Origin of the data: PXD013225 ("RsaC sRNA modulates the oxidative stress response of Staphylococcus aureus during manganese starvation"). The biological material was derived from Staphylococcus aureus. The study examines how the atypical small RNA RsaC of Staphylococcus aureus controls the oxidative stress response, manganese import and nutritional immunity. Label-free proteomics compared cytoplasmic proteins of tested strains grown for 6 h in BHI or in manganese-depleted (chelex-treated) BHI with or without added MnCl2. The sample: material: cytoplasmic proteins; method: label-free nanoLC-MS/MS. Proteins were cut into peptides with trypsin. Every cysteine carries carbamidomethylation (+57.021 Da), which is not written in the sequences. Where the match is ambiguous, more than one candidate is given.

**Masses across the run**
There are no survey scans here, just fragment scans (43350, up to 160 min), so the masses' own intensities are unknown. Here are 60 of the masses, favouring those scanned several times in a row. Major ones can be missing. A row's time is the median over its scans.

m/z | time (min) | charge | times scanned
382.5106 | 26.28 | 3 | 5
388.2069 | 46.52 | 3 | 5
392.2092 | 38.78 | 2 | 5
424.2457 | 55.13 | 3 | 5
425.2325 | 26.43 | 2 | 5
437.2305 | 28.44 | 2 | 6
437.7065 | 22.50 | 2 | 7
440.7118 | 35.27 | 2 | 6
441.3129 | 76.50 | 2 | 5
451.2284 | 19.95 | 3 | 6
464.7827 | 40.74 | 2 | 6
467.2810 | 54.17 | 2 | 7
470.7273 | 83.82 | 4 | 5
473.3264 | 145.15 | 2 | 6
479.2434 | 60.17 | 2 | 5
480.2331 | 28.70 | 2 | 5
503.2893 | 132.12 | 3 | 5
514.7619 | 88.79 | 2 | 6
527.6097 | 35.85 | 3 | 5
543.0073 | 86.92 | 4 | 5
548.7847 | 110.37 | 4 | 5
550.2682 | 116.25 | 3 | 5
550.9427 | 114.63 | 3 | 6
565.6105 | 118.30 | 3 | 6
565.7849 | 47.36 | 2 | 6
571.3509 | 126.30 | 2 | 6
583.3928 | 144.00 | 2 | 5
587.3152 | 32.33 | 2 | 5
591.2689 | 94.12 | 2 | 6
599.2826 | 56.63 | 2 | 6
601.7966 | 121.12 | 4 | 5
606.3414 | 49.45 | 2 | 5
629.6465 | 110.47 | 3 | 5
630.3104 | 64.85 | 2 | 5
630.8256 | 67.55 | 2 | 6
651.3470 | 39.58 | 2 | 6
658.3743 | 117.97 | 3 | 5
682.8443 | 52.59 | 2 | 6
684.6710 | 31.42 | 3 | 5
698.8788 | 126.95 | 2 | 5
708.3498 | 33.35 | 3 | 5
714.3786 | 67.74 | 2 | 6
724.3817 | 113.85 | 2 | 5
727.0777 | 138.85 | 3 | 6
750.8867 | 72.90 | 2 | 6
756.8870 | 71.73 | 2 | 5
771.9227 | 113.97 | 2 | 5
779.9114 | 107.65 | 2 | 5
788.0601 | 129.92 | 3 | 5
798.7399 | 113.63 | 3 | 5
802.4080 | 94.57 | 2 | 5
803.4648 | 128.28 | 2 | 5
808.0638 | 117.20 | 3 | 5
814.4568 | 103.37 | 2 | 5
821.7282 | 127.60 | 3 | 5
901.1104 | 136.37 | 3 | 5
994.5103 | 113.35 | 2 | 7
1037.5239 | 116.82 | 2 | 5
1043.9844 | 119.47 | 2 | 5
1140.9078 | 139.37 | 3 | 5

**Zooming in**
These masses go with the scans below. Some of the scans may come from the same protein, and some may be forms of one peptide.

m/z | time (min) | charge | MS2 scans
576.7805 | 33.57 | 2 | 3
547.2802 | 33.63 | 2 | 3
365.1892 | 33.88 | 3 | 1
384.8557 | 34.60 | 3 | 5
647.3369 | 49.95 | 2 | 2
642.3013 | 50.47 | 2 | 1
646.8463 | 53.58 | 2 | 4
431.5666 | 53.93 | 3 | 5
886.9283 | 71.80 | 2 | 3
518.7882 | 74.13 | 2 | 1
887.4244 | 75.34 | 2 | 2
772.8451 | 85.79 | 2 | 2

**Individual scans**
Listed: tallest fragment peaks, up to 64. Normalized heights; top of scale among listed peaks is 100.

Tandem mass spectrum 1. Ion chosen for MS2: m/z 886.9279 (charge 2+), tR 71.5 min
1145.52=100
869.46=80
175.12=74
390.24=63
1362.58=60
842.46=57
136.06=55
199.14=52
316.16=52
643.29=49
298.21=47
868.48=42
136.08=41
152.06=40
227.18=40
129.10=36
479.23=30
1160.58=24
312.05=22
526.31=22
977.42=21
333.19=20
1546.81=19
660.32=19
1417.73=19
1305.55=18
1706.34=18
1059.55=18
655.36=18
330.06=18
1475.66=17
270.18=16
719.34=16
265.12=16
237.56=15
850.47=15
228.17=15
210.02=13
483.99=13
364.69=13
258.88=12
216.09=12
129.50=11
Peak assignments:
| m/z | ion |
|---|---|
| 719.34 | y8 |
| 977.42 | y10 +EE |
| 1145.52 | y12 +PA |
| 1305.55 | y13 +C |
| 1362.58 | y14 +G |
| 1475.66 | y15 +L |
| 199.14 | b2 +VV |
| 298.21 | b3 +V |
| 129.10 | y1-18 |
| 270.18 | int VLG |
Assignment: VVVLGCPAEEGGENGSAK
P(correct): 90%
Other candidates: nothing close

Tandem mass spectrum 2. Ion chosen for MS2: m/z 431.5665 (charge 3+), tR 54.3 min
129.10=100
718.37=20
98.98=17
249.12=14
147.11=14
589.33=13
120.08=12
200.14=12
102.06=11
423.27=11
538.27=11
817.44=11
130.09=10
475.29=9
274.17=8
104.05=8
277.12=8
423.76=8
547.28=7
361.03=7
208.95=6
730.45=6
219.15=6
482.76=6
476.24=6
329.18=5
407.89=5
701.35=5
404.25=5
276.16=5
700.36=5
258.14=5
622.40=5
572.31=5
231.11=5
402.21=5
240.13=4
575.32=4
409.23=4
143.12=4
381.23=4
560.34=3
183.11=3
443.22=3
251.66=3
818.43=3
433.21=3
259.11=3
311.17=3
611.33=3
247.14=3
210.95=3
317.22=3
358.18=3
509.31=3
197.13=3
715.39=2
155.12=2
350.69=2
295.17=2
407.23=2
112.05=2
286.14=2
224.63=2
Peak assignments:
| m/z | ion |
|---|---|
| 147.11 | y1 +K |
| 276.16 | y2 +E |
| 404.25 | y3 +K |
| 475.29 | y4 +A |
| 589.33 | y5 +N |
| 295.17 | y5^2+ |
| 718.37 | y6 +E |
| 817.44 | y7 +V |
| 409.23 | y7^2+ |
| 482.76 | y8^2+ +F |
| 547.28 | y9^2+ +E |
| 611.33 | y10^2+ +K |
| 407.89 | y10^3+ |
| 200.14 | b2 +AK |
| 329.18 | b3 +E |
| 575.32 | b5 +FV |
| 129.10 | y1-18 |
| 130.09 | y1-17 |
| 258.14 | y2-18 |
| 572.31 | y5-17 |
| 700.36 | y6-18 |
| 701.35 | y6-17 |
| 350.69 | y6-18^2+ |
| 538.27 | y9-18^2+ |
| 183.11 | b2-17 |
| 311.17 | b3-18 |
| 443.22 | int ENAK |
| 102.06 | imm(E) |
| 120.08 | imm(F) |
Assignment: AKEFVENAKEK
P(correct): 99%
Other candidates: nothing close

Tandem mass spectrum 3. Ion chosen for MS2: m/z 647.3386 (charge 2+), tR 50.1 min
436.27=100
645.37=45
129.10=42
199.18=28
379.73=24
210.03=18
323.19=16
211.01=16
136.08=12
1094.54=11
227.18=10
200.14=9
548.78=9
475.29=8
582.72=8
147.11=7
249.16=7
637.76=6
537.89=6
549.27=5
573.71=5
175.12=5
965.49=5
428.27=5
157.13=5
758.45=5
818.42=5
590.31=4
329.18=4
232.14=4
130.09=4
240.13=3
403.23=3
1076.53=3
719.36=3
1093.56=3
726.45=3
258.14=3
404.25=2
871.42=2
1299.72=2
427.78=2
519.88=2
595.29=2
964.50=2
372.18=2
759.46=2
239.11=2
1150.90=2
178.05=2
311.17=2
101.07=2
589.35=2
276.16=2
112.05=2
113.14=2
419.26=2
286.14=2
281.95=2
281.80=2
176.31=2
Against scan 2, this peptide measures about 0.98 Da heavier. Recurring here: scan 2's b2, b3, y1, y2, y3 and y4. Shifted by that mass: that scan's y5 to 590.31, y6 to 719.36, y7 to 818.42.
Peak assignments:
| m/z | ion |
|---|---|
| 147.11 | y1 +K |
| 276.16 | y2 +E |
| 404.25 | y3 +K |
| 475.29 | y4 +A |
| 590.31 | y5 +N(deam) |
| 719.36 | y6 +E |
| 818.42 | y7 +V |
| 965.49 | y8 +F |
| 1094.54 | y9 +E |
| 200.14 | b2 +AK |
| 329.18 | b3 +E |
| 129.10 | y1-18 |
| 130.09 | y1-17 |
| 258.14 | y2-18 |
| 1076.53 | y9-18 |
| 311.17 | b3-18 |
Assignment: AKEFVEN(deam)AKEK
P(correct): 90%
Other candidates: nothing close

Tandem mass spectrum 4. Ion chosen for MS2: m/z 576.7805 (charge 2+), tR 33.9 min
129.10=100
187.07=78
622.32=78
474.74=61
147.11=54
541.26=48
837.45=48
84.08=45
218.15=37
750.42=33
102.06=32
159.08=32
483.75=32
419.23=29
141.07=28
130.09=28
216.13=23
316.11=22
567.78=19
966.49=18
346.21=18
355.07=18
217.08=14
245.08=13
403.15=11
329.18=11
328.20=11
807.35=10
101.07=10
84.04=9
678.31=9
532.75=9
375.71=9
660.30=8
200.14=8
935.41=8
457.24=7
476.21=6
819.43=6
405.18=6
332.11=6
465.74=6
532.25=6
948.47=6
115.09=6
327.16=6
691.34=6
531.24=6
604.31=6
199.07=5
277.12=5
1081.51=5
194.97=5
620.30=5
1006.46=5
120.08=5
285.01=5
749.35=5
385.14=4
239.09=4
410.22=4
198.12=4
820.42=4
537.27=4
Peak assignments:
| m/z | ion |
|---|---|
| 147.11 | y1 +K |
| 218.15 | y2 +A |
| 346.21 | y3 +Q |
| 622.32 | y5 +FE |
| 750.42 | y6 +K |
| 375.71 | y6^2+ |
| 837.45 | y7 +S |
| 419.23 | y7^2+ |
| 966.49 | y8 +E |
| 483.75 | y8^2+ |
| 1081.51 | y9 +D |
| 541.26 | y9^2+ |
| 187.07 | b2 +AD |
| 316.11 | b3 +E |
| 403.15 | b4 +S |
| 531.24 | b5 +K |
| 678.31 | b6 +F |
| 807.35 | b7 +E |
| 935.41 | b8 +Q |
| 129.10 | y1-18 |
| 130.09 | y1-17 |
| 200.14 | y2-18 |
| 328.20 | y3-18 |
| 329.18 | y3-17 |
| 457.24 | y4-18 |
| 604.31 | y5-18 |
| 819.43 | y7-18 |
| 820.42 | y7-17 |
| 410.22 | y7-18^2+ |
| 948.47 | y8-18 |
| 474.74 | y8-18^2+ |
| 532.25 | y9-18^2+ |
| 532.75 | y9-17^2+ |
| 385.14 | b4-18 |
| 660.30 | b6-18 |
| 159.08 | a2 |
| 567.78 | parent-18^2+ |
| 198.12 | int SK-18 |
| 199.07 | int ES-18 |
| 216.13 | int SK |
| 217.08 | int ES |
| 245.08 | int DE |
| 277.12 | int FE |
| 332.11 | int DES |
| 405.18 | int FEQ |
| 476.21 | int FEQA |
| 84.04 | imm(E-18) |
| 84.08 | imm(K-17) |
| 101.07 | imm(Q) |
| 102.06 | imm(E) |
| 120.08 | imm(F) |
Assignment: ADESKFEQAK
P(correct): 99%
Other candidates: nothing close

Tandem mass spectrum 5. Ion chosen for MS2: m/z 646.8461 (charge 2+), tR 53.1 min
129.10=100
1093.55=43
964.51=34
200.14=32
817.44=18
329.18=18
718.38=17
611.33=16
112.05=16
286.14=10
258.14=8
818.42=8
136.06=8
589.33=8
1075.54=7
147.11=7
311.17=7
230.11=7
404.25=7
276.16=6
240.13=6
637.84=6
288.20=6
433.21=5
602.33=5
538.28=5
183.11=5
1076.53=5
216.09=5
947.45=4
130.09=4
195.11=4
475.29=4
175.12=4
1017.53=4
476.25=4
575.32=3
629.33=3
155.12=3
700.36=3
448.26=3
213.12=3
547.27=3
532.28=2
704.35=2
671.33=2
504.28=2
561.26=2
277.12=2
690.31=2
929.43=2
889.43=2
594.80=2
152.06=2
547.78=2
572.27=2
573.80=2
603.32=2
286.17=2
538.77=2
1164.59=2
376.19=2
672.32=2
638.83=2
The same neutral mass as scan 2, in a different charge state. Recurring here: that scan's y2, y3, y4, y5, y6, y7, y9^2+ and y10^2+.
Peak assignments:
| m/z | ion |
|---|---|
| 147.11 | y1 +K |
| 276.16 | y2 +E |
| 404.25 | y3 +K |
| 475.29 | y4 +A |
| 589.33 | y5 +N |
| 718.38 | y6 +E |
| 817.44 | y7 +V |
| 964.51 | y8 +F |
| 1093.55 | y9 +E |
| 547.27 | y9^2+ |
| 611.33 | y10^2+ +K |
| 200.14 | b2 +AK |
| 329.18 | b3 +E |
| 476.25 | b4 +F |
| 575.32 | b5 +V |
| 704.35 | b6 +E |
| 889.43 | b8 +NA |
| 1017.53 | b9 +K |
| 573.80 | b10^2+ +E |
| 129.10 | y1-18 |
| 130.09 | y1-17 |
| 258.14 | y2-18 |
| 700.36 | y6-18 |
| 1075.54 | y9-18 |
| 1076.53 | y9-17 |
| 538.28 | y9-18^2+ |
| 538.77 | y9-17^2+ |
| 602.33 | y10-18^2+ |
| 183.11 | b2-17 |
| 311.17 | b3-18 |
| 448.26 | a4 |
| 637.84 | parent-18^2+ |
| 277.12 | int EF |
| 376.19 | int EFV |
| 504.28 | int KEFV |
Assignment: AKEFVENAKEK
P(correct): 99%
Other candidates: nothing close

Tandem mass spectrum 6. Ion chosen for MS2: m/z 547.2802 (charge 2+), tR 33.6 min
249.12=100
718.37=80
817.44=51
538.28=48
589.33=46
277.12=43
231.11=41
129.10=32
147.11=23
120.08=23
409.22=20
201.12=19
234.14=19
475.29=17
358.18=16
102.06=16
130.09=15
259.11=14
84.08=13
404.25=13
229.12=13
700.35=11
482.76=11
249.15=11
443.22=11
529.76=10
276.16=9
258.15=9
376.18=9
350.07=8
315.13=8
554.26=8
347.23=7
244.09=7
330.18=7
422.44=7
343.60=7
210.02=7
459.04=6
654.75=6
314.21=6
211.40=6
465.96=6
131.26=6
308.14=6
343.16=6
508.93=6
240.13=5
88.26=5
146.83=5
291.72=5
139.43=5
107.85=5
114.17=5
Relative to scan 5, this peptide measures about 199.13 Da lighter. Recurring here: scan 5's y1, y2, y3, y4, y5, y6 and y7. Shifted by that mass: that scan's b4 to 277.12 (b2 here), b5 to 376.18 (b3 here).
Peak assignments:
| m/z | ion |
|---|---|
| 147.11 | y1 +K |
| 276.16 | y2 +E |
| 404.25 | y3 +K |
| 475.29 | y4 +A |
| 589.33 | y5 +N |
| 718.37 | y6 +E |
| 817.44 | y7 +V |
| 409.22 | y7^2+ |
| 482.76 | y8^2+ +F |
| 277.12 | b2 +EF |
| 376.18 | b3 +V |
| 129.10 | y1-18 |
| 130.09 | y1-17 |
| 258.15 | y2-18 |
| 700.35 | y6-18 |
| 259.11 | b2-18 |
| 358.18 | b3-18 |
| 102.06 | a1 |
| 249.12 | a2 |
| 538.28 | parent-18^2+ |
| 201.12 | int VE-28 |
| 229.12 | int VE |
| 244.09 | int EN |
| 315.13 | int ENA |
| 343.16 | int VEN |
| 443.22 | int ENAK |
| 84.08 | imm(K-17) |
| 120.08 | imm(F) |
Assignment: EFVENAKEK
P(correct): 99%
Other candidates: nothing close

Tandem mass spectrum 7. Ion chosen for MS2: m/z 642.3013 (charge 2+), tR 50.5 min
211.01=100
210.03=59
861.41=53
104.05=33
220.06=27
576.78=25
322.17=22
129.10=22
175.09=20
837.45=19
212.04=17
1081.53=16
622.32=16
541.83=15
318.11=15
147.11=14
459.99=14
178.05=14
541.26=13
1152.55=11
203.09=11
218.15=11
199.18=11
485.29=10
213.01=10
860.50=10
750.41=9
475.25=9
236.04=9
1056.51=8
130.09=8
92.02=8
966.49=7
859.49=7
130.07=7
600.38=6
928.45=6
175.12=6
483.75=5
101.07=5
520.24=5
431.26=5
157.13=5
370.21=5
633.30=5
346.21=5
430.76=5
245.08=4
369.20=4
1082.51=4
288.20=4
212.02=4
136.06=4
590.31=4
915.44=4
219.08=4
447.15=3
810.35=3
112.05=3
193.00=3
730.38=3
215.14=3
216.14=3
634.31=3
Against scan 4, this peptide measures about 131.04 Da heavier. The peaks in common include that scan's y3, y5, y6, y7, y8, y8^2+, y9 and y9^2+. Moved by the same mass: scan 4's b2 to 318.11 (b3 here), b3 to 447.15 (b4 here).
Peak assignments:
| m/z | ion |
|---|---|
| 147.11 | y1 +K |
| 218.15 | y2 +A |
| 346.21 | y3 +Q |
| 475.25 | y4 +E |
| 622.32 | y5 +F |
| 750.41 | y6 +K |
| 837.45 | y7 +S |
| 966.49 | y8 +E |
| 483.75 | y8^2+ |
| 1081.53 | y9 +D |
| 541.26 | y9^2+ |
| 1152.55 | y10 +A |
| 576.78 | y10^2+ |
| 203.09 | b2 +MA |
| 318.11 | b3 +D |
| 447.15 | b4 +E |
| 129.10 | y1-18 |
| 130.09 | y1-17 |
| 175.09 | a2 |
| 633.30 | parent-18^2+ |
| 101.07 | imm(Q) |
| 104.05 | imm(M) |
Assignment: MADESKFEQAK
P(correct): 99%
Other candidates: nothing close

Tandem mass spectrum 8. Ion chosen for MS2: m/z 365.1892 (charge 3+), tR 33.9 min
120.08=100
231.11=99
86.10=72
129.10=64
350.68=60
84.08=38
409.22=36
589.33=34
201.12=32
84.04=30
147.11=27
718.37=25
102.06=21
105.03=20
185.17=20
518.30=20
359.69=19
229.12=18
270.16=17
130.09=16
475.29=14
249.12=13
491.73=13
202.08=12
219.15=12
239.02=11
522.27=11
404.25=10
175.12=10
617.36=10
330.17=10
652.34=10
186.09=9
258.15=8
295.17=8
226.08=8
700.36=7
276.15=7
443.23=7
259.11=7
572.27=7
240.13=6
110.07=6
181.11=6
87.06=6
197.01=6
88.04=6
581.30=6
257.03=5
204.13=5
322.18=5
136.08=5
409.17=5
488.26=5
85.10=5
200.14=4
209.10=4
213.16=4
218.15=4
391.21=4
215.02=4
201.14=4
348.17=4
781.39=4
Same neutral mass as scan 6, in a different charge state and at about the same time. Recurring here: scan 6's y1, y2, y3, y4, y5, y6 and y7^2+.
Peak assignments:
| m/z | ion |
|---|---|
| 147.11 | y1 +K |
| 276.15 | y2 +E |
| 404.25 | y3 +K |
| 475.29 | y4 +A |
| 589.33 | y5 +N |
| 295.17 | y5^2+ |
| 718.37 | y6 +E |
| 359.69 | y6^2+ |
| 409.22 | y7^2+ +V |
| 129.10 | y1-18 |
| 130.09 | y1-17 |
| 258.15 | y2-18 |
| 700.36 | y6-18 |
| 350.68 | y6-18^2+ |
| 259.11 | b2-18 |
| 102.06 | a1 |
| 249.12 | a2 |
| 443.23 | int ENAK |
| 84.04 | imm(E-18) |
| 84.08 | imm(K-17) |
| 87.06 | imm(N) |
| 120.08 | imm(F) |
Assignment: EFVENAKEK
P(correct): 99%
Other candidates: nothing close

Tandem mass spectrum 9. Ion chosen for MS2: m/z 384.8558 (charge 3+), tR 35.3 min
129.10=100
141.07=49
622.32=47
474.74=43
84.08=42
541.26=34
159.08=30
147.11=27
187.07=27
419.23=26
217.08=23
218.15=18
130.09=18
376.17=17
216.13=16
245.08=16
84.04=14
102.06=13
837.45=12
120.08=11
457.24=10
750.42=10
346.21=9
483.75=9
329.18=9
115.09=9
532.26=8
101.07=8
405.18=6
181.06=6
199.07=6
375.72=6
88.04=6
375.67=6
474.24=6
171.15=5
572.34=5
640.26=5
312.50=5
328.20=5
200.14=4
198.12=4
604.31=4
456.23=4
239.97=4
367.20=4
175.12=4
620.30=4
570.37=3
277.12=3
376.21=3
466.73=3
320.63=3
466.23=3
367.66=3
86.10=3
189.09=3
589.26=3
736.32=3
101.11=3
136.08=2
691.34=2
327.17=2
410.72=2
The same neutral mass as scan 4, in a different charge state. Shared peaks include that scan's y2, y3, y5, y6, y7, y7^2+, y8^2+ and y9^2+.
Peak assignments:
| m/z | ion |
|---|---|
| 147.11 | y1 +K |
| 218.15 | y2 +A |
| 346.21 | y3 +Q |
| 622.32 | y5 +FE |
| 750.42 | y6 +K |
| 837.45 | y7 +S |
| 419.23 | y7^2+ |
| 483.75 | y8^2+ +E |
| 541.26 | y9^2+ +D |
| 187.07 | b2 +AD |
| 129.10 | y1-18 |
| 130.09 | y1-17 |
| 200.14 | y2-18 |
| 328.20 | y3-18 |
| 329.18 | y3-17 |
| 457.24 | y4-18 |
| 604.31 | y5-18 |
| 367.20 | y6-17^2+ |
| 410.72 | y7-17^2+ |
| 474.74 | y8-18^2+ |
| 532.26 | y9-18^2+ |
| 159.08 | a2 |
| 189.09 | int ES-28 |
| 198.12 | int SK-18 |
| 199.07 | int ES-18 |
| 216.13 | int SK |
| 217.08 | int ES |
| 245.08 | int DE |
| 277.12 | int FE |
| 405.18 | int FEQ |
| 84.04 | imm(E-18) |
| 84.08 | imm(K-17) |
| 88.04 | imm(D) |
| 101.07 | imm(Q) |
| 101.11 | imm(K) |
| 102.06 | imm(E) |
| 120.08 | imm(F) |
Assignment: ADESKFEQAK
P(correct): 99%
Other candidates: nothing close

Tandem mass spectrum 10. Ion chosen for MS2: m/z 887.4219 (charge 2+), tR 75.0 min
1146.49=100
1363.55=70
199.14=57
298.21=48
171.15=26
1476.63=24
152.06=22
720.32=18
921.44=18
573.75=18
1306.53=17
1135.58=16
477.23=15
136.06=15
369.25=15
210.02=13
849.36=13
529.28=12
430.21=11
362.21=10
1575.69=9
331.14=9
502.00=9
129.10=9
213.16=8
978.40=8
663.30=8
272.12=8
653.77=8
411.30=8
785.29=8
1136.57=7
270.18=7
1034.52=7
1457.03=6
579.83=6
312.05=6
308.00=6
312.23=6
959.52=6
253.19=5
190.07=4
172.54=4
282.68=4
Compared with scan 1, this peptide measures about 0.99 Da heavier. The peaks in common include that scan's b2 and b3. Shifted by that mass: scan 1's y8 to 720.32, y10 to 978.40, y12 to 1146.49, y13 to 1306.53, y14 to 1363.55.
Peak assignments:
| m/z | ion |
|---|---|
| 362.21 | y4 |
| 477.23 | y5 +N(deam) |
| 663.30 | y7 +GE |
| 720.32 | y8 +G |
| 849.36 | y9 +E |
| 978.40 | y10 +E |
| 1146.49 | y12 +PA |
| 573.75 | y12^2+ |
| 1306.53 | y13 +C |
| 653.77 | y13^2+ |
| 1363.55 | y14 +G |
| 1476.63 | y15 +L |
| 1575.69 | y16 +V |
| 199.14 | b2 +VV |
| 298.21 | b3 +V |
| 411.30 | b4 +L |
| 129.10 | y1-18 |
| 171.15 | a2 |
| 213.16 | int VL |
| 270.18 | int VLG |
| 312.23 | int VVL |
| 331.14 | int LGC |
| 369.25 | int VVLG |
| 430.21 | int VLGC |
Assignment: VVVLGCPAEEGGEN(deam)GSAK
P(correct): 98%
Other candidates: nothing close

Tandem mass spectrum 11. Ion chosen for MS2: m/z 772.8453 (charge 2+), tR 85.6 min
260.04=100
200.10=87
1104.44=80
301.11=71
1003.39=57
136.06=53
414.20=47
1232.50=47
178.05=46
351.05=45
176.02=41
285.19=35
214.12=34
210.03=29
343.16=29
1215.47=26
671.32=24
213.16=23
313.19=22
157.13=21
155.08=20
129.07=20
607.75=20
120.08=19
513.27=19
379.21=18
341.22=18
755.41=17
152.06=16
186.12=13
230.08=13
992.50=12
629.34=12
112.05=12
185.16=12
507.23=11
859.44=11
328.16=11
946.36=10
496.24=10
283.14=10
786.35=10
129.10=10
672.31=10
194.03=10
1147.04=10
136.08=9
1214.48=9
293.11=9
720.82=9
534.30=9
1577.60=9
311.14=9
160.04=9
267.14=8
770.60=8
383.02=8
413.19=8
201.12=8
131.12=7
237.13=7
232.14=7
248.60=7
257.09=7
Peak assignments:
| m/z | ion |
|---|---|
| 232.14 | y2 +GR |
| 379.21 | y3 +F |
| 671.32 | y5 +YE |
| 786.35 | y6 +D |
| 1003.39 | y8 +GC |
| 1104.44 | y9 +T |
| 1232.50 | y10 +Q |
| 129.07 | b2 +GA |
| 200.10 | b3 +A |
| 313.19 | b4 +I |
| 1215.47 | y10-17 |
| 607.75 | y10-18^2+ |
| 285.19 | a4 |
| 120.08 | imm(F) |
| 136.08 | imm(Y) |
Assignment: GAAIQTGCDYEFGR
P(correct): 99%
Other candidates: nothing close

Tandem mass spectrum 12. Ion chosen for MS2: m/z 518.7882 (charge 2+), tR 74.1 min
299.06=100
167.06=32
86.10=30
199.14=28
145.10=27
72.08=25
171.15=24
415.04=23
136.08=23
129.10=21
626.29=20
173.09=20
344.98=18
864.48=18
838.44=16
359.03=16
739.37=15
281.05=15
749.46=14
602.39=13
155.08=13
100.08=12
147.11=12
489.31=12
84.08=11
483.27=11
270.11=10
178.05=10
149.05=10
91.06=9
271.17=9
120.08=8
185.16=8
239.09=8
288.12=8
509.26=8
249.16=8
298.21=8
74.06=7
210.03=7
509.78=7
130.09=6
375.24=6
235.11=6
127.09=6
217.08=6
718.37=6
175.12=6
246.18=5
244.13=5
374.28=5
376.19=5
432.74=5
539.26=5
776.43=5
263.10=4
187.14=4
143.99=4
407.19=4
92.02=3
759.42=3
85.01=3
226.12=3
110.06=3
Peak assignments:
| m/z | ion |
|---|---|
| 147.11 | y1 +K |
| 246.18 | y2 +V |
| 374.28 | y3 +K |
| 489.31 | y4 +D |
| 602.39 | y5 +I |
| 749.46 | y6 +F |
| 375.24 | y6^2+ |
| 864.48 | y7 +D |
| 432.74 | y7^2+ |
| 483.27 | y8^2+ +T |
| 173.09 | b2 +AT |
| 288.12 | b3 +D |
| 129.10 | y1-18 |
| 130.09 | y1-17 |
| 155.08 | b2-18 |
| 270.11 | b3-18 |
| 145.10 | a2 |
| 509.78 | parent-18^2+ |
| 376.19 | int DFI |
| 72.08 | imm(V) |
| 74.06 | imm(T) |
| 84.08 | imm(K-17) |
| 86.10 | imm(L/I) |
| 120.08 | imm(F) |
Assignment: ATDFIDKVK
P(correct): 99%
Other candidates: nothing close

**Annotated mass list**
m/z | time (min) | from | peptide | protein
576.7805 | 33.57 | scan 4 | ADESKFEQAK | SAV0840
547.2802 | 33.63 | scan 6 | EFVENAKEK | SAV0840
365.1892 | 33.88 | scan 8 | EFVENAKEK | SAV0840
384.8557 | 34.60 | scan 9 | ADESKFEQAK | SAV0840
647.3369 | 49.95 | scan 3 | AKEFVEN(deam)AKEK | SAV0840
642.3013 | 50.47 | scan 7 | MADESKFEQAK | SAV0840
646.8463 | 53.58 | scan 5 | AKEFVENAKEK | SAV0840
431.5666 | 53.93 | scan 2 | AKEFVENAKEK | SAV0840
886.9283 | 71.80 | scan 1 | VVVLGCPAEEGGENGSAK | Peptidase M20 domain-containing protein 2 (A0A6B0BUI7)
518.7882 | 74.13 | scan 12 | ATDFIDKVK | SAV0840
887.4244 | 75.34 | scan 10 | VVVLGCPAEEGGEN(deam)GSAK | Peptidase M20 domain-containing protein 2 (A0A6B0BUI7)
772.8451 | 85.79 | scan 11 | GAAIQTGCDYEFGR | Peptidase M20 domain-containing protein 2 (A0A6B0BUI7)

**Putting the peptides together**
- Scans 1, 10 and 11: 2 peptides of Peptidase M20 domain-containing protein 2 (GO651_10480, A0A6B0BUI7). These scans cover residues 120-137 and 263-276 of its 394 residues.
- Scans 2, 3, 4, 5, 6, 7, 8, 9 and 12: 5 peptides of UPF0337 protein SAV0840 (SAV0840, Q99VG5). These scans cover residues 1-11 and 40-59 of its 64 residues.